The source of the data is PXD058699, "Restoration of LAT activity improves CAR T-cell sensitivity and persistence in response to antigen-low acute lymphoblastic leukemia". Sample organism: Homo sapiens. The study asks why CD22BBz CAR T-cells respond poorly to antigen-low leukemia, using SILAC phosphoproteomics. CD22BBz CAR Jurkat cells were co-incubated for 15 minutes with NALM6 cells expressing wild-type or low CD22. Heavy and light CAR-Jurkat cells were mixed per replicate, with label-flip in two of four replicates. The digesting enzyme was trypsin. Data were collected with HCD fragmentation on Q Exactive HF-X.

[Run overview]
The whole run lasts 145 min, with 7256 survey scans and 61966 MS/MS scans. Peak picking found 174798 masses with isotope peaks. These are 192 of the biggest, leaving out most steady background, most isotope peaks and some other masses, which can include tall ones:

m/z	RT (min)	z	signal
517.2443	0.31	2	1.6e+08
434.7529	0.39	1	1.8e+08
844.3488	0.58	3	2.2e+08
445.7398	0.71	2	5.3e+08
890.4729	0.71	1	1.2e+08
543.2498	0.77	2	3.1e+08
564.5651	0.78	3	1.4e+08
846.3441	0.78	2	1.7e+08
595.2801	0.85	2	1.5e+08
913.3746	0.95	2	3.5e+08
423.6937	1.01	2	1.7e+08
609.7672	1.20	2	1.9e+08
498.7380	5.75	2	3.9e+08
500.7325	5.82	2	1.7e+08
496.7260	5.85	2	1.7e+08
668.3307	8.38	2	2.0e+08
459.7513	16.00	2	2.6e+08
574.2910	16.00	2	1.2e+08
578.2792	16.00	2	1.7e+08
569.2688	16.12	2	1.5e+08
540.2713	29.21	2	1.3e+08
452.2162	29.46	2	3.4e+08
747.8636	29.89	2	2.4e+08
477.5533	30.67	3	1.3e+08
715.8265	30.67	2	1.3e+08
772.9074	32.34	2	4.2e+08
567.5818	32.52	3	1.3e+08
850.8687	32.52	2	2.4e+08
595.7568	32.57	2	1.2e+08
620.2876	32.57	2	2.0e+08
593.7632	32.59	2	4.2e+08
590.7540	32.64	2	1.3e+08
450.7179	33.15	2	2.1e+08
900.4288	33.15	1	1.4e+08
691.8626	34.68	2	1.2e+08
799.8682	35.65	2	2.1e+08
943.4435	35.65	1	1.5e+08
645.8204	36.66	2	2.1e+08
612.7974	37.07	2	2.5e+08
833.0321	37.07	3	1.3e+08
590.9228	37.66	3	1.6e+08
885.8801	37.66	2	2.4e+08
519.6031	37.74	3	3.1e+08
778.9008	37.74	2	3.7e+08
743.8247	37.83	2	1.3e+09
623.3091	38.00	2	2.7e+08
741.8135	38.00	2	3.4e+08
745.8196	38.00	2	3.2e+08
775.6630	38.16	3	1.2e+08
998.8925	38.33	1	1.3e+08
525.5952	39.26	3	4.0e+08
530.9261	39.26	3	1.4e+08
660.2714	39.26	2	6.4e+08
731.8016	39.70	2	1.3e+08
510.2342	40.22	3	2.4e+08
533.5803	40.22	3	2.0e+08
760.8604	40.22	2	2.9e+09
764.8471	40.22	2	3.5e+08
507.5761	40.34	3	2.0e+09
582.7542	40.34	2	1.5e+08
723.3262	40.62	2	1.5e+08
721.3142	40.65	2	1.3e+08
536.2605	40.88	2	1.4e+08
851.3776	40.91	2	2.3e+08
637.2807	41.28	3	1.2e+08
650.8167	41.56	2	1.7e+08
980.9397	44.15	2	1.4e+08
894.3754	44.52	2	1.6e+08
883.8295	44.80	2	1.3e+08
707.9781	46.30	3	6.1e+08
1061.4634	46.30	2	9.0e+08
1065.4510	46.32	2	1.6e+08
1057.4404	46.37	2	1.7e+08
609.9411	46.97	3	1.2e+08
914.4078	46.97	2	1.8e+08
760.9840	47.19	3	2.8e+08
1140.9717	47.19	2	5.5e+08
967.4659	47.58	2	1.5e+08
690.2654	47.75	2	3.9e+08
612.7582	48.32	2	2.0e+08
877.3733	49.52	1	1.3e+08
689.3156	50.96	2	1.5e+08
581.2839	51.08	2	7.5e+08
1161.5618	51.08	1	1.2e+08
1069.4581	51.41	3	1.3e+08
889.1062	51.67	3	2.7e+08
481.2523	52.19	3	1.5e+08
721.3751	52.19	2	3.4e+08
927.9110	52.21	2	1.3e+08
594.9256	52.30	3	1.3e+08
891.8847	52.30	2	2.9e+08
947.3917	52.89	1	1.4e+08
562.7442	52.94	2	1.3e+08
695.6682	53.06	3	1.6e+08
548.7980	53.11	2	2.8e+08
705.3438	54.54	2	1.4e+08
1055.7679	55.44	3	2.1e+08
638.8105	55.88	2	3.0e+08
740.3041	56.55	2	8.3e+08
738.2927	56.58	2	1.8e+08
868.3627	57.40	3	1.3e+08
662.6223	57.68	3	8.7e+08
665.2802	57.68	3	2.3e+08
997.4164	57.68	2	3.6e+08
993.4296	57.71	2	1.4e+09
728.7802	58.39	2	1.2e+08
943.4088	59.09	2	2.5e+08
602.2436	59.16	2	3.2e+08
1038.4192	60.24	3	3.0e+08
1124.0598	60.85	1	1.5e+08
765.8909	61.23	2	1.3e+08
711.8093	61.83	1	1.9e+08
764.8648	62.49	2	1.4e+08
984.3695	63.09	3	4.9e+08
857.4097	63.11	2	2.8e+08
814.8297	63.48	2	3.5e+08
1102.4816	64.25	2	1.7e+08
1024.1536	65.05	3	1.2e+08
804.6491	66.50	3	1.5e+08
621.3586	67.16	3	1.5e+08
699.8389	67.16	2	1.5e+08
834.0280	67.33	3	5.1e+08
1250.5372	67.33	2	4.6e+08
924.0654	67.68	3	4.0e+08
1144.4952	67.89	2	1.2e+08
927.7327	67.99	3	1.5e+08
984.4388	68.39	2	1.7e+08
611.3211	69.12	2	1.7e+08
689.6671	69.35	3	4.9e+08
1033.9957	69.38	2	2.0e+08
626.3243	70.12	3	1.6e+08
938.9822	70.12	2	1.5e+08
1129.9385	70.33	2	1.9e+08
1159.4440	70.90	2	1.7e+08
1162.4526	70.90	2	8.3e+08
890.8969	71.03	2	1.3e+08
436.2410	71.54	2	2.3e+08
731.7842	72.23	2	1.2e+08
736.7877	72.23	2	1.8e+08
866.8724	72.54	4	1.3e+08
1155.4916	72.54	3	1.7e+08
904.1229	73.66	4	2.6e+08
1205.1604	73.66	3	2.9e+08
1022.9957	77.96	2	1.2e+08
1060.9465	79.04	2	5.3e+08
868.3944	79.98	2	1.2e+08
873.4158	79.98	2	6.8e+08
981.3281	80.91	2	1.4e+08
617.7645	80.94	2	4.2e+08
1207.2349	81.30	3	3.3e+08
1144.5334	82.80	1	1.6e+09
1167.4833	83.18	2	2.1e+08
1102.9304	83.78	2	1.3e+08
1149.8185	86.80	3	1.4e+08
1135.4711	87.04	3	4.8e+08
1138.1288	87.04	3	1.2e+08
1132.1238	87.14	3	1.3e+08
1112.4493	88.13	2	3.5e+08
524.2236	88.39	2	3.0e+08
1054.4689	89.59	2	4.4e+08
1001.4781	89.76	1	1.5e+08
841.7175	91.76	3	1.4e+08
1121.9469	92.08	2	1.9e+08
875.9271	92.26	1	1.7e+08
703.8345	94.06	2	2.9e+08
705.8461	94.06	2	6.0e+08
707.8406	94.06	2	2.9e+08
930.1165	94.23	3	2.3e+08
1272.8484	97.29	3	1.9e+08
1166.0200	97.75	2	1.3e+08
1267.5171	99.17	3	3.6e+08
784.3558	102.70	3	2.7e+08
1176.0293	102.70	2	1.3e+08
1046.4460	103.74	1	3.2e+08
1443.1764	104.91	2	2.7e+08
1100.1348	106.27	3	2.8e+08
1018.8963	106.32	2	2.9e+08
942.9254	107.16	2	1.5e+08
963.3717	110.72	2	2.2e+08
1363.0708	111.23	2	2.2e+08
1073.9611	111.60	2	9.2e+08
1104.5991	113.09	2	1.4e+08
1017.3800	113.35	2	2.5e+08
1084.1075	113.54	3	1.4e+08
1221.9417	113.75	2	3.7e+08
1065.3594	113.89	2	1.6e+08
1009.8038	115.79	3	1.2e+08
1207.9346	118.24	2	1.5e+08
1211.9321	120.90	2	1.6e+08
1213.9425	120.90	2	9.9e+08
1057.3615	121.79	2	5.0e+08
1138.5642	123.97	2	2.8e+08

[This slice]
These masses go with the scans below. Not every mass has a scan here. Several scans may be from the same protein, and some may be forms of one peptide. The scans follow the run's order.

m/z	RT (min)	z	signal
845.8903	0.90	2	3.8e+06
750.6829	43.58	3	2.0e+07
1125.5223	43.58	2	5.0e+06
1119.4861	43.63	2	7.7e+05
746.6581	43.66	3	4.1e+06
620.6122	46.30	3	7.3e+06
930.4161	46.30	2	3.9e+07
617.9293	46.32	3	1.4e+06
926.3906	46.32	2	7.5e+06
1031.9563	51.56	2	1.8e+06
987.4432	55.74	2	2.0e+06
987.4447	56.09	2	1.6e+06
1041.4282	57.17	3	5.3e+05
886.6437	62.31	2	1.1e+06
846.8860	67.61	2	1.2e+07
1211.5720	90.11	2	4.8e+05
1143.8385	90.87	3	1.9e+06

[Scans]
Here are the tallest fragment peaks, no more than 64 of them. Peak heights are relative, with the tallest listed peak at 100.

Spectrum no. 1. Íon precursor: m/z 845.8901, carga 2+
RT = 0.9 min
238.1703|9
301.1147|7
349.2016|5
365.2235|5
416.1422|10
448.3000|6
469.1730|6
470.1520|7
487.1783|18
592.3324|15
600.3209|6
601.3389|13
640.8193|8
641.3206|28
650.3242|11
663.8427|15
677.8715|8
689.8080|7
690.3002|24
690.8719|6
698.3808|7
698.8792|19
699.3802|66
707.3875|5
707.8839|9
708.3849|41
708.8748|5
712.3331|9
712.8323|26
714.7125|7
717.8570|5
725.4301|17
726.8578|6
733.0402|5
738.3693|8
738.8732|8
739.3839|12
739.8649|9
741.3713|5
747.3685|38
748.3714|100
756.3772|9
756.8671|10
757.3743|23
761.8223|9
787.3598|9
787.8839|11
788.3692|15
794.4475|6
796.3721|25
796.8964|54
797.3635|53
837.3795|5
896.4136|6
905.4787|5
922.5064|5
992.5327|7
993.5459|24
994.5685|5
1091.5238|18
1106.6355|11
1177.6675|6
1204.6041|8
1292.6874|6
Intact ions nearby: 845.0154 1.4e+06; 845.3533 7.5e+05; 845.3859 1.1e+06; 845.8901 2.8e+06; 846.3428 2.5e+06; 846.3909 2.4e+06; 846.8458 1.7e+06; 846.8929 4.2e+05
Marked peaks: none
Best match: unassigned

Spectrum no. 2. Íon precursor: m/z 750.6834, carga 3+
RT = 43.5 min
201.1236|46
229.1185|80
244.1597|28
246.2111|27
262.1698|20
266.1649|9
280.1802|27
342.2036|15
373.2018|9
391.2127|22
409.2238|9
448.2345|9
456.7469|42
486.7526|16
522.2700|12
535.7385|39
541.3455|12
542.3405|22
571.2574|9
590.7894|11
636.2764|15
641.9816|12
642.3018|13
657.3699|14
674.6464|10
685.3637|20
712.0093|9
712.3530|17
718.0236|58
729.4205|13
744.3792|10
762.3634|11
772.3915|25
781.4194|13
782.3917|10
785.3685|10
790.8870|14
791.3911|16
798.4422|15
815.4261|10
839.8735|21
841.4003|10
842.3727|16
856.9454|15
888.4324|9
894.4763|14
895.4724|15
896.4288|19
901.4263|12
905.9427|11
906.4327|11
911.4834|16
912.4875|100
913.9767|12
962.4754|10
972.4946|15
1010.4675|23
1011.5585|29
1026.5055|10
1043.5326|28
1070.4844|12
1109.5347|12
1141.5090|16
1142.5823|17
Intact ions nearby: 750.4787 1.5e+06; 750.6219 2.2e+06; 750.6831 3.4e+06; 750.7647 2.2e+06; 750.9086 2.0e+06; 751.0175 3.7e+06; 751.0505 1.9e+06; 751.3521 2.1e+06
Marked peaks: y2 +EK(+4) = 280.1802 | y3 +E = 409.2238 | y4 +K(+4) = 541.3455 | y6 +ST = 729.4205 | y7 +S(ph) = 896.4288 | y8 +N = 1010.4675 | y9 +V = 1109.5347 | y10^2+ +A = 590.7894 | y17^3+ = 674.6464 | b2 +VE = 229.1185 | b3 +L = 342.2036 | b7 = 841.4003 | b9 +ND = 1070.4844 | b9^2+ = 535.7385 | b10 +A = 1141.5090 | b10^2+ = 571.2574 | y2-18 = 262.1698 | y3-18 = 391.2127 | y7-98 = 798.4422 | y8-98 = 912.4875 | y8-98^2+ = 456.7469 | y9-98 = 1011.5585 | y15-98^2+ = 839.8735 | y16-98^2+ = 905.9427 | y17-98^2+ = 962.4754 | b9-98 = 972.4946 | b9-98^2+ = 486.7526 | b10-98 = 1043.5326 | b10-98^2+ = 522.2700 | a2 = 201.1236 | precursor-98^3+ = 718.0236 | internal-LK(+4) = 246.2111
Best match: VELK(+4)S(ph)EANDAVNS(ph)STK(+4)EEK(+4)
P(correct): 80%
Next best: VELK(+4)S(ph)EANDAVNSS(ph)TK(+4)EEK(+4) - 10%; VELK(+4)S(ph)EANDAVNSST(ph)K(+4)EEK(+4) - 5%
These differ only in where the modification sits.
Protein: Protein CASC3 (CASC3, O15234)

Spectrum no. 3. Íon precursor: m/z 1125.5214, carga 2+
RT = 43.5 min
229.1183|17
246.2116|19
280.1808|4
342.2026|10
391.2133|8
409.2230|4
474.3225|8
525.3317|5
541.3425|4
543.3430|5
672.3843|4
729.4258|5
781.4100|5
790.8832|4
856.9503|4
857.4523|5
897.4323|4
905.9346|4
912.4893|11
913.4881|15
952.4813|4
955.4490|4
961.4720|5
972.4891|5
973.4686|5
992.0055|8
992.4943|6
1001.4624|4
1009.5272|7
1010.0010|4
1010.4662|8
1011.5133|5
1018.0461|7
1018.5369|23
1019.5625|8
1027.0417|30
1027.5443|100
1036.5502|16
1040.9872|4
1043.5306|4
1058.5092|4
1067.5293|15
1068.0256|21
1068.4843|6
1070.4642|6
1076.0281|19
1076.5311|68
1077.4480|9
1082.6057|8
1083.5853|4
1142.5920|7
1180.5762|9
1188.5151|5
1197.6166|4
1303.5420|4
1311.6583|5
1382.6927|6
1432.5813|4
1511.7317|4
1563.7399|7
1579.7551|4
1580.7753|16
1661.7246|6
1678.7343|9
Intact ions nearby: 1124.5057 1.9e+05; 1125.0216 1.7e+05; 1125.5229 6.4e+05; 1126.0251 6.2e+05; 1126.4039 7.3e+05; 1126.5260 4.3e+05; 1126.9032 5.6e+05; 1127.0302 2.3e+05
Marked peaks: y2 +EK(+4) = 280.1808 | y3 +E = 409.2230 | y4 +K(+4) = 541.3425 | y6 +ST = 729.4258 | y8 +NS(ph) = 1010.4662 | y10 +AV = 1180.5762 | b2 +VE = 229.1183 | b3 +L = 342.2026 | b4 +K(+4) = 474.3225 | b8 = 955.4490 | b9 +D = 1070.4642 | y3-18 = 391.2133 | y8-98 = 912.4893 | y11-98 = 1197.6166 | y12-98 = 1311.6583 | y13-98 = 1382.6927 | y14-98 = 1511.7317 | y15-98 = 1678.7343 | y16-98^2+ = 905.9346 | b5-98 = 543.3430 | b6-98 = 672.3843 | b9-98 = 972.4891 | b10-98 = 1043.5306 | b11-98 = 1142.5920 | b18-98^2+ = 1001.4624 | precursor-98^2+ = 1076.5311
Best match: VELK(+4)S(ph)EANDAVNS(ph)STK(+4)EEK(+4)
P(correct): 90%
Next best: VELK(+4)S(ph)EANDAVNSS(ph)TK(+4)EEK(+4) - 5%
These differ only in where the modification sits.
Protein: Protein CASC3 (CASC3, O15234)

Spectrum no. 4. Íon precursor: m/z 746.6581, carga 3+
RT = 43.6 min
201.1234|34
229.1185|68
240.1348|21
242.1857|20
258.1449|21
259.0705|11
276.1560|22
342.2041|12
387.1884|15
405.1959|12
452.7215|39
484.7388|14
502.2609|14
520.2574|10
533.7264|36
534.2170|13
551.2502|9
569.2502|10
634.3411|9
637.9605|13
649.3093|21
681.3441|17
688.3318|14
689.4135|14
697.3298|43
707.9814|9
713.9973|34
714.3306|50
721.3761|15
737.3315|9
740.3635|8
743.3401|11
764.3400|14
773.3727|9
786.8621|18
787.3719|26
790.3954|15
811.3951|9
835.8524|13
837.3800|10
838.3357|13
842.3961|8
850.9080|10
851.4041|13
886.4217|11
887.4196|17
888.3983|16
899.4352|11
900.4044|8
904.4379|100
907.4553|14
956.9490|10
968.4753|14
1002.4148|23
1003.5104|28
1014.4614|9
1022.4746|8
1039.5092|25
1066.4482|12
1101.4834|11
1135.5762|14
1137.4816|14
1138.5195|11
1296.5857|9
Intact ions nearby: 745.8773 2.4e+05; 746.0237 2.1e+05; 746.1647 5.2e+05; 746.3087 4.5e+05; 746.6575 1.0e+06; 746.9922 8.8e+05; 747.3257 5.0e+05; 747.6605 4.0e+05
Marked peaks: y2 +EK = 276.1560 | y3 +E = 405.1959 | y5 +TK = 634.3411 | y6 +S = 721.3761 | y8 +NS(ph) = 1002.4148 | y9 +V = 1101.4834 | y9^2+ = 551.2502 | b2 +VE = 229.1185 | b3 +L = 342.2041 | b7 = 837.3800 | b9 +ND = 1066.4482 | b9^2+ = 533.7264 | b10 +A = 1137.4816 | b10^2+ = 569.2502 | y2-18 = 258.1449 | y3-18 = 387.1884 | y7-98 = 790.3954 | y8-98 = 904.4379 | y8-98^2+ = 452.7215 | y9-98 = 1003.5104 | y9-98^2+ = 502.2609 | y15-98^2+ = 835.8524 | b9-98 = 968.4753 | b9-98^2+ = 484.7388 | b10-98 = 1039.5092 | b10-98^2+ = 520.2574 | a2 = 201.1234 | precursor-98^3+ = 713.9973 | internal-LK = 242.1857 | precursor-98^3+ isotope = 714.3306
Best match: VELKS(ph)EANDAVNS(ph)STKEEK
P(correct): 85%
Next best: VELKS(ph)EANDAVNSS(ph)TKEEK - 10%
These differ only in where the modification sits.
Protein: Protein CASC3 (CASC3, O15234)

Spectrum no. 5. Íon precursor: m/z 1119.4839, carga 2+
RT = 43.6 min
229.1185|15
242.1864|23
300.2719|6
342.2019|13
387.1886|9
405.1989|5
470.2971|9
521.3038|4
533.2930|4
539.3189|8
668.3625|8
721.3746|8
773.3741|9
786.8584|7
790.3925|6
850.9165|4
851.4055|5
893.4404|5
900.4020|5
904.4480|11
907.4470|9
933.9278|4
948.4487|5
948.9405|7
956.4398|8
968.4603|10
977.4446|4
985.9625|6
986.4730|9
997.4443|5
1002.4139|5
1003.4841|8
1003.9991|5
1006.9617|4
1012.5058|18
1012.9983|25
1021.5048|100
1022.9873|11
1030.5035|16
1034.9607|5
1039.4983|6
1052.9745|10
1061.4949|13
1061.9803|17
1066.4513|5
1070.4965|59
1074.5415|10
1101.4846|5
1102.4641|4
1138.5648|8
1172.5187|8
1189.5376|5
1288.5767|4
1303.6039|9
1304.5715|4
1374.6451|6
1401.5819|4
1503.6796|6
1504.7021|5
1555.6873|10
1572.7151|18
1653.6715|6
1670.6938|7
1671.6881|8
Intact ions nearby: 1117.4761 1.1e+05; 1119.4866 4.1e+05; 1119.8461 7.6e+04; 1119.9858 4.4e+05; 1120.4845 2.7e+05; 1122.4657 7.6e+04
Same neutral mass as scan 4, at another charge and at about the same time. Shared peaks include that scan's b2, b3, b9, y3, y6, y8 and y9.
Marked peaks: y3 +EEK = 405.1989 | y4 +K = 533.2930 | y6 +ST = 721.3746 | y8 +NS(ph) = 1002.4139 | y9 +V = 1101.4846 | y10 +A = 1172.5187 | y12 +ND = 1401.5819 | b2 +VE = 229.1185 | b3 +L = 342.2019 | b4 +K = 470.2971 | b9 = 1066.4513 | y3-18 = 387.1886 | y7-98 = 790.3925 | y10-98 = 1074.5415 | y12-98 = 1303.6039 | y13-98 = 1374.6451 | y14-98 = 1503.6796 | y15-98 = 1670.6938 | y17-98^2+ = 956.4398 | b5-98 = 539.3189 | b6-98 = 668.3625 | b9-98 = 968.4603 | b10-98 = 1039.4983 | b11-98 = 1138.5648 | b18-98^2+ = 997.4443 | precursor-98^2+ = 1070.4965 | y15-98 isotope = 1671.6881
Best match: VELKS(ph)EANDAVNS(ph)STKEEK
P(correct): 90%
Next best: VELKS(ph)EANDAVNSS(ph)TKEEK - 5%
These differ only in where the modification sits.
Protein: Protein CASC3 (CASC3, O15234)

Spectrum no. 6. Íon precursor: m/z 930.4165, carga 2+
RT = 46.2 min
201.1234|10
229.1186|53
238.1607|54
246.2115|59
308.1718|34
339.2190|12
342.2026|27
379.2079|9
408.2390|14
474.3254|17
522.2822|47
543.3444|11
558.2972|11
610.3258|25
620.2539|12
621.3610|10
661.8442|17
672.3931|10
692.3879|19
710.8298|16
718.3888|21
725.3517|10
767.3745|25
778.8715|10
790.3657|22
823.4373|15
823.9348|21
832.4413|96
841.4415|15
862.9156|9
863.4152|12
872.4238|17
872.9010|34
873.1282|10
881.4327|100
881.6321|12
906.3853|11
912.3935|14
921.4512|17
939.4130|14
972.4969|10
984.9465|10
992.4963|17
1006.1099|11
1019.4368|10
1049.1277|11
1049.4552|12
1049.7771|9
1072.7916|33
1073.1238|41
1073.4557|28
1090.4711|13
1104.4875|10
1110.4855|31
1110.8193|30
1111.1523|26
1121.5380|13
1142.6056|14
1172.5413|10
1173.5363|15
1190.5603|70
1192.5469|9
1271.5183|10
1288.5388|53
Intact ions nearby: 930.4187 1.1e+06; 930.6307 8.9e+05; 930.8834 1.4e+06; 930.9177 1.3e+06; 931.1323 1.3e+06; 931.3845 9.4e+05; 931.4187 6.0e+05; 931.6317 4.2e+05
Against scan 3, the neutral mass is about 390.21 Da lighter. Shared peaks include scan 3's b2, b3 and b4. Moved by the same mass: scan 3's y6 to 339.2190 (y3 here), y8 to 620.2539 (y5 here), y10 to 790.3657 (y7 here).
Marked peaks: y3 +STK(+4) = 339.2190 | y5 +NS(ph) = 620.2539 | y7 +AV = 790.3657 | y9 +ND = 1019.4368 | y10 +A = 1090.4711 | b2 +VE = 229.1186 | b3 +L = 342.2026 | b4 +K(+4) = 474.3254 | y4-98 = 408.2390 | y5-98 = 522.2822 | y7-98 = 692.3879 | y9-98 = 921.4512 | y10-98 = 992.4963 | y10-17 = 1073.4557 | y11-98 = 1121.5380 | y12-98 = 1288.5388 | y13-98^2+ = 710.8298 | y14-98^2+ = 767.3745 | b5-98 = 543.3444 | b6-98 = 672.3931 | b9-98 = 972.4969 | b11-98 = 1142.6056 | a2 = 201.1234 | precursor-98^2+ = 881.4327 | internal-LK(+4) = 246.2115
Best match: VELK(+4)S(ph)EANDAVNS(ph)STK(+4)
P(correct): 70%
Next best: VELK(+4)S(ph)EANDAVNSST(ph)K(+4) - 15%; VELK(+4)S(ph)EANDAVNSS(ph)TK(+4) - 10%
These differ only in where the modification sits.
Protein: Protein CASC3 (CASC3, O15234)

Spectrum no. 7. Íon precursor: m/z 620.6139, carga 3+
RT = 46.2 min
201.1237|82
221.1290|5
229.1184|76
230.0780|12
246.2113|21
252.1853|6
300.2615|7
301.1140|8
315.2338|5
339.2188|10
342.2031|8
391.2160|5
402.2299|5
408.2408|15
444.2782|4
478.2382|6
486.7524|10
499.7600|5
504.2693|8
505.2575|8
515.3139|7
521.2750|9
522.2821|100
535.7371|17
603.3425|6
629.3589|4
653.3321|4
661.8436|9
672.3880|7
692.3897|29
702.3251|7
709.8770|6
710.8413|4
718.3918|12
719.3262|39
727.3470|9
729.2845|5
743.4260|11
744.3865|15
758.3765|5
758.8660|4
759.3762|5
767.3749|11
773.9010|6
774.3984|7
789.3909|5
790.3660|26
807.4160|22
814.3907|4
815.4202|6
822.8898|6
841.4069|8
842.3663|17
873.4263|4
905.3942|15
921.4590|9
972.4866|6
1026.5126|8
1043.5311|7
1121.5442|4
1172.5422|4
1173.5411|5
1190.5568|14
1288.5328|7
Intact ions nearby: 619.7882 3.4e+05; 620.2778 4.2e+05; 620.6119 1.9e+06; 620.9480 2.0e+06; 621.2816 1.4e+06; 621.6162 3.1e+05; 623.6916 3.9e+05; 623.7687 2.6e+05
Relative to scan 3, this peptide measures about 390.21 Da lighter. The peaks in common include scan 3's b2 and b3. Moved by the same mass: scan 3's y6 to 339.2188 (y3 here), y10 to 790.3660 (y7 here).
Marked peaks: y2 +TK(+4) = 252.1853 | y3 +S = 339.2188 | y6 +VNS(ph) = 719.3262 | y7 +A = 790.3660 | y8 +D = 905.3942 | b2 +VE = 229.1184 | b3 +L = 342.2031 | b7 = 841.4069 | b9^2+ +ND = 535.7371 | y4-98 = 408.2408 | y5-98 = 522.2821 | y7-98 = 692.3897 | y8-98 = 807.4160 | y9-98 = 921.4590 | y11-98 = 1121.5442 | y12-98 = 1288.5328 | y14-98^2+ = 767.3749 | b6-98 = 672.3880 | b7-98 = 743.4260 | b9-98 = 972.4866 | b9-98^2+ = 486.7524 | b10-98 = 1043.5311 | a2 = 201.1237 | internal-ND = 230.0780 | internal-LK(+4) = 246.2113 | internal-AND = 301.1140
Best match: VELK(+4)S(ph)EANDAVNS(ph)STK(+4)
P(correct): 90%
Next best: VELK(+4)S(ph)EANDAVNSS(ph)TK(+4) - 10%
These differ only in where the modification sits.
Protein: Protein CASC3 (CASC3, O15234)

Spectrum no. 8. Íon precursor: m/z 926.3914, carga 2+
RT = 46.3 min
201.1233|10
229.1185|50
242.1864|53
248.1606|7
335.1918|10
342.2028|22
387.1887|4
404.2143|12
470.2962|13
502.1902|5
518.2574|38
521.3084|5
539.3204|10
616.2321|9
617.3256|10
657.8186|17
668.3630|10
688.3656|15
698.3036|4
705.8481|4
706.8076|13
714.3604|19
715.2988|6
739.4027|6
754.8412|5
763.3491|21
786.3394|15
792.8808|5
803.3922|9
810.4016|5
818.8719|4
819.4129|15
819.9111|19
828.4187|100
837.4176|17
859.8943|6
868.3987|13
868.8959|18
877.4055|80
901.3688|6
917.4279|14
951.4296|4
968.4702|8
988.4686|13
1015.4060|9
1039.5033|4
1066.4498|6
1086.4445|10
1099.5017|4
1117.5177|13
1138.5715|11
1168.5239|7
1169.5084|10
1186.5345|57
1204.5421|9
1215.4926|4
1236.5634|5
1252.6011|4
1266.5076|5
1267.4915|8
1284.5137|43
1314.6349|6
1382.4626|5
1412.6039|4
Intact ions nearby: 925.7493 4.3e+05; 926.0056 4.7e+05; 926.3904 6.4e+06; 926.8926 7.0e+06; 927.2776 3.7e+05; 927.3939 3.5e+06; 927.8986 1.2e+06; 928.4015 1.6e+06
Relative to scan 4, this peptide measures about 386.18 Da lighter. Shared peaks include that scan's b2, b3 and b9. Moved by the same mass: scan 4's y5 to 248.1606 (y2 here), y6 to 335.1918 (y3 here), y8 to 616.2321 (y5 here), y9 to 715.2988 (y6 here).
Marked peaks: y2 +TK = 248.1606 | y3 +S = 335.1918 | y4 +S(ph) = 502.1902 | y5 +N = 616.2321 | y6 +V = 715.2988 | y7 +A = 786.3394 | y8 +D = 901.3688 | y9 +N = 1015.4060 | y10 +A = 1086.4445 | y11 +E = 1215.4926 | b2 +VE = 229.1185 | b3 +L = 342.2028 | b4 +K = 470.2962 | b8 = 951.4296 | b9 +D = 1066.4498 | b11 +AV = 1236.5634 | y4-98 = 404.2143 | y5-98 = 518.2574 | y6-98 = 617.3256 | y7-98 = 688.3656 | y8-98 = 803.3922 | y9-98 = 917.4279 | y10-98 = 988.4686 | y11-98 = 1117.5177 | y12-98 = 1284.5137 | y13-98 = 1412.6039 | y13-98^2+ = 706.8076 | y14-98^2+ = 763.3491 | b5-98 = 539.3204 | b6-98 = 668.3630 | b7-98 = 739.4027 | b9-98 = 968.4702 | b10-98 = 1039.5033 | b11-98 = 1138.5715 | b12-98 = 1252.6011 | a2 = 201.1233 | precursor-98^2+ = 877.4055 | internal-LK = 242.1864
Best match: VELKS(ph)EANDAVNS(ph)STK
P(correct): 85%
Next best: VELKS(ph)EANDAVNSS(ph)TK - 10%
These differ only in where the modification sits.
Protein: Protein CASC3 (CASC3, O15234)

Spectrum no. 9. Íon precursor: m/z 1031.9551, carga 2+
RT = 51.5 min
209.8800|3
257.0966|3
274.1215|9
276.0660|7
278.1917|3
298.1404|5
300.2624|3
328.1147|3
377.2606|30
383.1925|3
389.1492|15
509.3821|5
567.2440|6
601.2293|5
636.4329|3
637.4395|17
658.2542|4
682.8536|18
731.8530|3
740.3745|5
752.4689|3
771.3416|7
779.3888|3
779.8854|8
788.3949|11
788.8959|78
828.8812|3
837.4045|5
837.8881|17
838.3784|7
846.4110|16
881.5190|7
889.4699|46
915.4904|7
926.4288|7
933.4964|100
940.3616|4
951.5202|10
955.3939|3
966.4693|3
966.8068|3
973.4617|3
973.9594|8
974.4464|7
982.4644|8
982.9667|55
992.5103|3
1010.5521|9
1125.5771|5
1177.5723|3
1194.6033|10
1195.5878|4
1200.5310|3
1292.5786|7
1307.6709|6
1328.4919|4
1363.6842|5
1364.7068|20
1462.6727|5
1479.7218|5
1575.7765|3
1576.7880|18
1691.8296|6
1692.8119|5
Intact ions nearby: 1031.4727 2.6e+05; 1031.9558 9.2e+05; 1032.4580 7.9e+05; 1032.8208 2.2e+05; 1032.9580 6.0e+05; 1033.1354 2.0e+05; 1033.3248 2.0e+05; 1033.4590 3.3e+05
Marked peaks: y3 +PVR(+6) = 377.2606 | y4 +K(+4) = 509.3821 | y5 +Q = 637.4395 | y6 +D = 752.4689 | y7 +E = 881.5190 | y8 +E = 1010.5521 | y9 +D = 1125.5771 | y10 +S(ph) = 1292.5786 | y12 +GL = 1462.6727 | y12^2+ = 731.8530 | y14^2+ +PD = 837.8881 | b2 +LC(cam) = 274.1215 | b3 +D = 389.1492 | b5 +PD = 601.2293 | b6 +G = 658.2542 | b7 +L = 771.3416 | y10-98 = 1194.6033 | y11-98 = 1307.6709 | y12-98 = 1364.7068 | y12-98^2+ = 682.8536 | y13-98 = 1479.7218 | y13-98^2+ = 740.3745 | y14-98 = 1576.7880 | y14-98^2+ = 788.8959 | y14-18^2+ = 828.8812 | y15-98 = 1691.8296 | y15-98^2+ = 846.4110 | y16-98^2+ = 926.4288 | b9-98 = 955.3939 | b12-98 = 1328.4919 | precursor-98^2+ = 982.9667 | internal-C(cam)D = 276.0660 | internal-DPD = 328.1147 | internal-PDGL = 383.1925
Best match: LC(cam)DPDGLS(ph)DEEDQK(+4)PVR(+6)
P(correct): 99%
Next best: none in contention
Protein: Protein cramped-like (CRAMP1, Q96RY5)

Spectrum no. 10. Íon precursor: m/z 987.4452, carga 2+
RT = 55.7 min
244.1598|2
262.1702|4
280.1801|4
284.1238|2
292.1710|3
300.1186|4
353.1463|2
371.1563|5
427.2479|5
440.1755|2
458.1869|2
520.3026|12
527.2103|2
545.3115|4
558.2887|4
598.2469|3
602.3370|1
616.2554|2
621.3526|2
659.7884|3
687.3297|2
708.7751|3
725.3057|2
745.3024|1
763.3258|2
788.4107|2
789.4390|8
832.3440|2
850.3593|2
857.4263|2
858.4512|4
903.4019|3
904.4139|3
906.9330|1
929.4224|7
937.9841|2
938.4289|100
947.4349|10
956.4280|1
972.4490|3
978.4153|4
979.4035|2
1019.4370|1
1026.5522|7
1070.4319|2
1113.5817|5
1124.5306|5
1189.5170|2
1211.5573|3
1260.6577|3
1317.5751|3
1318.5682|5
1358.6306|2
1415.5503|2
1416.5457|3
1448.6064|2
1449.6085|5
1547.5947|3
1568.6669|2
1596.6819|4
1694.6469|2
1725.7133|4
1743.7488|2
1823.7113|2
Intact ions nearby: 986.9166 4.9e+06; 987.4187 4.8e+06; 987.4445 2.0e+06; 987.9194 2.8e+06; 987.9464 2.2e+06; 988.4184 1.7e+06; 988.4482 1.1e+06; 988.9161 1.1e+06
Marked peaks: y5 = 520.3026 | y6 +T = 621.3526 | y8 +PA = 789.4390 | y9 +S(ph) = 956.4280 | y11 +PA = 1124.5306 | y12 +S = 1211.5573 | y13 +F = 1358.6306 | b3 +SPD = 300.1186 | b4 +A = 371.1563 | b5 +S = 458.1869 | b7 +SA = 616.2554 | b8 +F = 763.3258 | b9 +S = 850.3593 | y9-98 = 858.4512 | y9-18 = 938.4289 | y11-98 = 1026.5522 | y12-98 = 1113.5817 | y13-98 = 1260.6577 | b4-18 = 353.1463 | b5-18 = 440.1755 | b6-18 = 527.2103 | b7-18 = 598.2469 | b9-18 = 832.3440 | internal-PDA = 284.1238
Best match: SPDASSAFSPAS(ph)PATPNGTK(+4)
P(correct): 99%
Next best: none in contention
Protein: mRNA export factor GLE1 (GLE1, Q53GS7)

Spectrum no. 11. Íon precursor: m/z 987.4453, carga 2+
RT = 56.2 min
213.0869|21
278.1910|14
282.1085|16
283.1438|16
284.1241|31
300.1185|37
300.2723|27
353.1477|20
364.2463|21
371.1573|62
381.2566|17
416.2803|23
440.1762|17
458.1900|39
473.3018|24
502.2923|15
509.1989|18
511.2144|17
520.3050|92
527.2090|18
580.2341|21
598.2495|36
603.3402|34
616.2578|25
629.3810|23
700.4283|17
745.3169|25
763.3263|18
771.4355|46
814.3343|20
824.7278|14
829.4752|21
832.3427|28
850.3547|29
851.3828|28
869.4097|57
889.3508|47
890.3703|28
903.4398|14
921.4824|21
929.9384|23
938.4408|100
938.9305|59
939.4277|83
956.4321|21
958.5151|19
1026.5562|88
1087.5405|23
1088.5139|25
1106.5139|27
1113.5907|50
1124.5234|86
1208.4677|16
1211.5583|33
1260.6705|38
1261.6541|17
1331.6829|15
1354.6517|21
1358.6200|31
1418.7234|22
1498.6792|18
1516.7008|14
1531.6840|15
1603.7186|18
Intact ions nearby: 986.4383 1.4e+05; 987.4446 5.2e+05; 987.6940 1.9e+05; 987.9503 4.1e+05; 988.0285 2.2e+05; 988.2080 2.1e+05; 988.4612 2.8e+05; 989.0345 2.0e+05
Same precursor as scan 10 and at about the same time. A modification may sit on another residue here, which would move the fragments between the two sites. Recurring here: that scan's b7, b8, b9, y5, y9, y11, y12 and y13.
Marked peaks: y5 = 520.3050 | y8 +PAT(ph) = 869.4097 | y9 +S = 956.4321 | y11 +PA = 1124.5234 | y12 +S = 1211.5583 | y13 +F = 1358.6200 | y15 +SA = 1516.7008 | y16 +S = 1603.7186 | b3 +SPD = 300.1185 | b4 +A = 371.1573 | b5 +S = 458.1900 | b7 +SA = 616.2578 | b8 +F = 763.3263 | b9 +S = 850.3547 | y5-18 = 502.2923 | y6-98 = 603.3402 | y8-98 = 771.4355 | y8-18 = 851.3828 | y9-17 = 939.4277 | y11-98 = 1026.5562 | y11-18 = 1106.5139 | y12-98 = 1113.5907 | y13-98 = 1260.6705 | y14-98 = 1331.6829 | y15-98 = 1418.7234 | y15-18 = 1498.6792 | b3-18 = 282.1085 | b4-18 = 353.1477 | b5-18 = 440.1762 | b6-18 = 527.2090 | b7-18 = 598.2495 | b8-18 = 745.3169 | b9-18 = 832.3427 | precursor-98^2+ = 938.4408 | internal-PD = 213.0869 | internal-PDA = 284.1241
Best match: SPDASSAFSPASPAT(ph)PNGTK(+4)
P(correct): 98%
Next best: none in contention
Protein: mRNA export factor GLE1 (GLE1, Q53GS7)

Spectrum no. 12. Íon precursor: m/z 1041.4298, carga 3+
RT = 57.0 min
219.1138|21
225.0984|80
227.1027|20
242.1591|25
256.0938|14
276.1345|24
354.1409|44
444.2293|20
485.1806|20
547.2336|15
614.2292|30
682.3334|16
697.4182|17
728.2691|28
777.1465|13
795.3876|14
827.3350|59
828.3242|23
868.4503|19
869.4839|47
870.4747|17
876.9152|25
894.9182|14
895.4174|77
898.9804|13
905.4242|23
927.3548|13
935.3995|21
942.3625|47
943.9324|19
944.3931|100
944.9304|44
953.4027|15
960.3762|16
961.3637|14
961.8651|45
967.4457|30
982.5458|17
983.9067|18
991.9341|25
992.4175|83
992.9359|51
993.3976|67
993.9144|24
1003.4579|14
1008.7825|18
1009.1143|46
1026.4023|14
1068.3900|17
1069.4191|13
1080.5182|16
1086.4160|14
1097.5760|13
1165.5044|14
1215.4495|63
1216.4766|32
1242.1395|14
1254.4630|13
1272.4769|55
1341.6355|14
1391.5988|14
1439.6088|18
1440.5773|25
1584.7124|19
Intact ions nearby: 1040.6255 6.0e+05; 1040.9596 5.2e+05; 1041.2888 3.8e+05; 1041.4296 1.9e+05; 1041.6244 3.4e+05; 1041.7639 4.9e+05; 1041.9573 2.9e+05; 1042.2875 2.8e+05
Marked peaks: y6 = 795.3876 | y8 +GD = 967.4457 | y9 +I = 1080.5182 | y12 +DED = 1439.6088 | b2 +SH = 225.0984 | b3 +E = 354.1409 | b4 +M = 485.1806 | b5 +E = 614.2292 | b6 +N = 728.2691 | b7 +V = 827.3350 | b8 +D = 942.3625 | b10 +SG = 1086.4160 | b11 +E = 1215.4495 | b12 +G = 1272.4769 | b14 +PA = 1440.5773 | y6-98 = 697.4182 | y9-98 = 982.5458 | y10-98 = 1097.5760 | y12-98 = 1341.6355 | y14-98 = 1584.7124 | y16-98^2+ = 876.9152 | y17-98^2+ = 905.4242 | b10-18 = 1068.3900 | b12-18 = 1254.4630 | b20-18^2+ = 1069.4191 | precursor-98^3+ = 1008.7825 | precursor-98^3+ isotope = 1009.1143
Best match: SHEMENVDSGEGPANEDEDIGDDS(ph)MK(+4)VK(+4)
P(correct): 99%
Next best: none in contention
Protein: Zinc finger protein Aiolos (IKZF3, Q9UKT9)

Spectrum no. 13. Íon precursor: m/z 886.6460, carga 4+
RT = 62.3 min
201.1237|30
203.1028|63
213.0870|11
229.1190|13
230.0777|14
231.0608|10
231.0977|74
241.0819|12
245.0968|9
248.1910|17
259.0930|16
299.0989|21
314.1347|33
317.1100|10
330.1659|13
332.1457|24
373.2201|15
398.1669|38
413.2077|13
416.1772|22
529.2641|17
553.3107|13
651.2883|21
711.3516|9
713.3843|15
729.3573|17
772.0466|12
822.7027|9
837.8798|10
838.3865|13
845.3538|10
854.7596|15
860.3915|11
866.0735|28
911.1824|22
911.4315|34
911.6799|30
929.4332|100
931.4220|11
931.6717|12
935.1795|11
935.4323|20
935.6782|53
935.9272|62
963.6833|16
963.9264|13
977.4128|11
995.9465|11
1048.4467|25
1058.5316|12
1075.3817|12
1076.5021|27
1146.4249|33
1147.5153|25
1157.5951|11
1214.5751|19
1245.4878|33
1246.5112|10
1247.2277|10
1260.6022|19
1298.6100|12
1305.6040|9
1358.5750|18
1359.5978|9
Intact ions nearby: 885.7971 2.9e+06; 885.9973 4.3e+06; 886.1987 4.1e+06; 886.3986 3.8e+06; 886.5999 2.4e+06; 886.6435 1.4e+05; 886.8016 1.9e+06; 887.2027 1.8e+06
Marked peaks: none
Best match: no confident match

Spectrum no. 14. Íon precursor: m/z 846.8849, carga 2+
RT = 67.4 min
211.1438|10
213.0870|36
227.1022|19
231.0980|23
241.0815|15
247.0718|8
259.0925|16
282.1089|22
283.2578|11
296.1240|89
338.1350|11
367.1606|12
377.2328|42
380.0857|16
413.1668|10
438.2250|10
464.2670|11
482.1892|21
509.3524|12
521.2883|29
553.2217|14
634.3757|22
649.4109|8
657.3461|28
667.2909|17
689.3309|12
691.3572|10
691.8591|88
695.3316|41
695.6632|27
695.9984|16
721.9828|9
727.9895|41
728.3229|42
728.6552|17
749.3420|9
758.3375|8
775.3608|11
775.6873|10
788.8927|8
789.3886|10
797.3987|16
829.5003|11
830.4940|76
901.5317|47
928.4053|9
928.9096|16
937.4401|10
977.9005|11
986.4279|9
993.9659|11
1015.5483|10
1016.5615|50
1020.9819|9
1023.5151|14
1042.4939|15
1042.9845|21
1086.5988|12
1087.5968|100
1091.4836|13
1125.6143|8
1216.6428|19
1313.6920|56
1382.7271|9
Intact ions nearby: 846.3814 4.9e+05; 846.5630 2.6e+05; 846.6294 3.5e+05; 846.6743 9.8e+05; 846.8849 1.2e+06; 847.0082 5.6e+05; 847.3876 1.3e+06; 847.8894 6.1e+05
Marked peaks: y3 +PEK(+4) = 377.2328 | y4 +S = 464.2670 | y5 +G = 521.2883 | y6 +L = 634.3757 | y8 +PV = 830.4940 | y9 +A = 901.5317 | y10 +D = 1016.5615 | y11 +A = 1087.5968 | y12 +E = 1216.6428 | y13 +P = 1313.6920 | y13^2+ = 657.3461 | b2 +DP = 213.0870 | b3 +S(ph) = 380.0857 | y14-98 = 1382.7271 | y14-98^2+ = 691.8591 | b3-98 = 282.1089 | internal-PE = 227.1022 | internal-PEAD = 413.1668
Best match: DPS(ph)PEADAPVLGSPEK(+4)
P(correct): 99%
Next best: none in contention
Protein: Protein CASC3 (CASC3, O15234)

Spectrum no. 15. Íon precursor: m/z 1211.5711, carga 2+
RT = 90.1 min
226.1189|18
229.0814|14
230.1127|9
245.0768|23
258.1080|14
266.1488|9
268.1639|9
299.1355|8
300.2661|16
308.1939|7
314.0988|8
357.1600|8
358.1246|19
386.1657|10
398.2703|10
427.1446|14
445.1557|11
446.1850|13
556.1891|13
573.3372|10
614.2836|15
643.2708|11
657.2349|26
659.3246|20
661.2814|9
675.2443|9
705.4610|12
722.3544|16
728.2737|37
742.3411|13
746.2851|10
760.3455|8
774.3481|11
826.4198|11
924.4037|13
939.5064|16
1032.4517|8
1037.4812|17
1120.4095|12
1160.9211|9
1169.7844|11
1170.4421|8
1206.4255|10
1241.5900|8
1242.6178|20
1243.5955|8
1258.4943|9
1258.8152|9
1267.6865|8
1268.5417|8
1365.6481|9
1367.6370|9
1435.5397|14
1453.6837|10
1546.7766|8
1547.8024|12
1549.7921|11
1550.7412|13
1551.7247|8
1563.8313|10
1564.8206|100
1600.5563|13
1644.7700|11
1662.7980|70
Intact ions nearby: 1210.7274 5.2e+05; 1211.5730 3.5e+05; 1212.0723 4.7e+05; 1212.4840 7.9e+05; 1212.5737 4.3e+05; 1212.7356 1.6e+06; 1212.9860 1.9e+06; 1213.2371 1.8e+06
Marked peaks: y7 = 924.4037 | y8 +L = 1037.4812 | y12 = 1365.6481 | y15 +PAE = 1662.7980 | b4 = 446.1850 | b6 +QS = 661.2814 | b7 +V = 760.3455 | y7-98 = 826.4198 | y8-98 = 939.5064 | y12-98 = 1267.6865 | y15-98 = 1564.8206 | y15-18 = 1644.7700 | b3-18 = 299.1355 | b6-18 = 643.2708 | b7-18 = 742.3411 | b14-18 = 1367.6370 | internal-SAA = 230.1127 | internal-VPA = 268.1639 | internal-QEQ = 386.1657
Best match: STQEQSVPAESAAVLNDYS(ph)LTK(+4)
P(correct): 60%
Next best: STQEQSVPAESAAVLNDYSLT(ph)K(+4) - 30%
These differ only in where the modification sits.
Protein: Zinc finger protein Aiolos (IKZF3, Q9UKT9)

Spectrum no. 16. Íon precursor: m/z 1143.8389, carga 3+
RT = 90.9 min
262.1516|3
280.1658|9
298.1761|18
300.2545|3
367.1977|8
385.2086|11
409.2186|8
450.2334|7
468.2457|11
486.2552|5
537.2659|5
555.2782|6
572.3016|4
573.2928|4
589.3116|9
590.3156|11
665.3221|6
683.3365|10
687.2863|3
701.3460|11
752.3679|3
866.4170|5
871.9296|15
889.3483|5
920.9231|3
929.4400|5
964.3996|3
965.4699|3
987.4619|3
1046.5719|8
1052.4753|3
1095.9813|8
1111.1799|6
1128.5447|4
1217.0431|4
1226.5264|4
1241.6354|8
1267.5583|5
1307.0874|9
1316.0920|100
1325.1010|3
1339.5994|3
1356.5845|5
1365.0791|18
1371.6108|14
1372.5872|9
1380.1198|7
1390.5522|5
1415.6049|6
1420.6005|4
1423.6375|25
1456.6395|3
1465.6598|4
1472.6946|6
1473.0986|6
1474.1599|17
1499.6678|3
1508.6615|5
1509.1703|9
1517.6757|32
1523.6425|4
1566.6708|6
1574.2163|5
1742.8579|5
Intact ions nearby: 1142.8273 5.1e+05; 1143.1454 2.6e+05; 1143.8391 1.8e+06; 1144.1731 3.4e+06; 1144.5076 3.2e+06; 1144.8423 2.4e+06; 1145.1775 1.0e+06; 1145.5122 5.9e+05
Marked peaks: y2 +SR = 262.1516 | y3 +F = 409.2186 | y5 +PT(ph) = 687.2863 | y7 +NY = 964.3996 | y9 +YV = 1226.5264 | y10 +I = 1339.5994 | y14^2+ = 920.9231 | y22^2+ = 1365.0791 | y26^2+ = 1566.6708 | b3 +SPI = 298.1761 | b4 +S = 385.2086 | b5 +T = 486.2552 | b6 +S = 573.2928 | b7 +Q = 701.3460 | y5-98 = 589.3116 | y6-98 = 752.3679 | y7-98 = 866.4170 | y9-98 = 1128.5447 | y10-98 = 1241.6354 | y14-98 = 1742.8579 | y14-98^2+ = 871.9296 | y15-98^2+ = 929.4400 | y17-98^2+ = 1052.4753 | y18-98^2+ = 1095.9813 | y20-98^2+ = 1217.0431 | y21-98^2+ = 1267.5583 | y22-98^2+ = 1316.0920 | y22-17^2+ = 1356.5845 | y23-98^2+ = 1380.1198 | y23-17^2+ = 1420.6005 | y24-98^2+ = 1423.6375 | y25-98^2+ = 1474.1599 | y26-98^2+ = 1517.6757 | y27-98^2+ = 1574.2163 | b3-18 = 280.1658 | b4-18 = 367.1977 | b5-18 = 468.2457 | b6-18 = 555.2782 | b7-18 = 683.3365 | b14-18 = 1456.6395 | precursor-98^3+ = 1111.1799
Best match: SPISTSQPTNQSMDDTREDIYVNYPT(ph)FSR
P(correct): 95%
Next best: none in contention
Protein: CD226 antigen (CD226, Q15762)

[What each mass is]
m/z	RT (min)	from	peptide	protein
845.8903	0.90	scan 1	unassigned	-
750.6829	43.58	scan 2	VELK(+4)S(ph)EANDAVNS(ph)STK(+4)EEK(+4) (site uncertain)	CASC3
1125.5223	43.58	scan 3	VELK(+4)S(ph)EANDAVNS(ph)STK(+4)EEK(+4) (site uncertain)	CASC3
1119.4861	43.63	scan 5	VELKS(ph)EANDAVNS(ph)STKEEK (site uncertain)	CASC3
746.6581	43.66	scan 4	VELKS(ph)EANDAVNS(ph)STKEEK (site uncertain)	CASC3
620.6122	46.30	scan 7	VELK(+4)S(ph)EANDAVNS(ph)STK(+4) (site uncertain)	CASC3
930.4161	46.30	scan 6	VELK(+4)S(ph)EANDAVNS(ph)STK(+4) (site uncertain)	CASC3
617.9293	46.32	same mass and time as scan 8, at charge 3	VELKS(ph)EANDAVNS(ph)STK (site uncertain)	CASC3
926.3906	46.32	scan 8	VELKS(ph)EANDAVNS(ph)STK (site uncertain)	CASC3
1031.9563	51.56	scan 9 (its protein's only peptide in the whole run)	LC(cam)DPDGLS(ph)DEEDQK(+4)PVR(+6)	CRAMP1 (rests on one peptide)
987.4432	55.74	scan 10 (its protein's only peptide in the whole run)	SPDASSAFSPAS(ph)PATPNGTK(+4)	GLE1 (rests on one peptide)
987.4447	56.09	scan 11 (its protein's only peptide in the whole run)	SPDASSAFSPASPAT(ph)PNGTK(+4)	GLE1 (rests on one peptide)
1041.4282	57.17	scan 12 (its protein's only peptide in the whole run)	SHEMENVDSGEGPANEDEDIGDDS(ph)MK(+4)VK(+4)	IKZF3 (rests on one peptide)
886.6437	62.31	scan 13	unassigned	-
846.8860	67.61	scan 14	DPS(ph)PEADAPVLGSPEK(+4)	CASC3
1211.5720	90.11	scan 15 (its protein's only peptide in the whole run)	STQEQSVPAESAAVLNDYS(ph)LTK(+4) (site uncertain)	IKZF3 (rests on one peptide)
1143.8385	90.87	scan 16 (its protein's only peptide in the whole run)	SPISTSQPTNQSMDDTREDIYVNYPT(ph)FSR	CD226 (rests on one peptide)

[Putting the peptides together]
- Scans 2, 3, 4, 5, 6, 7, 8 and 14: 3 peptides of Protein CASC3 (CASC3, O15234). These scans cover residues 113-131 and 361-376 of its 703 residues.
- Scans 12 and 15: 2 peptides of Zinc finger protein Aiolos (IKZF3, Q9UKT9). These scans cover residues 12-61 of its 509 residues.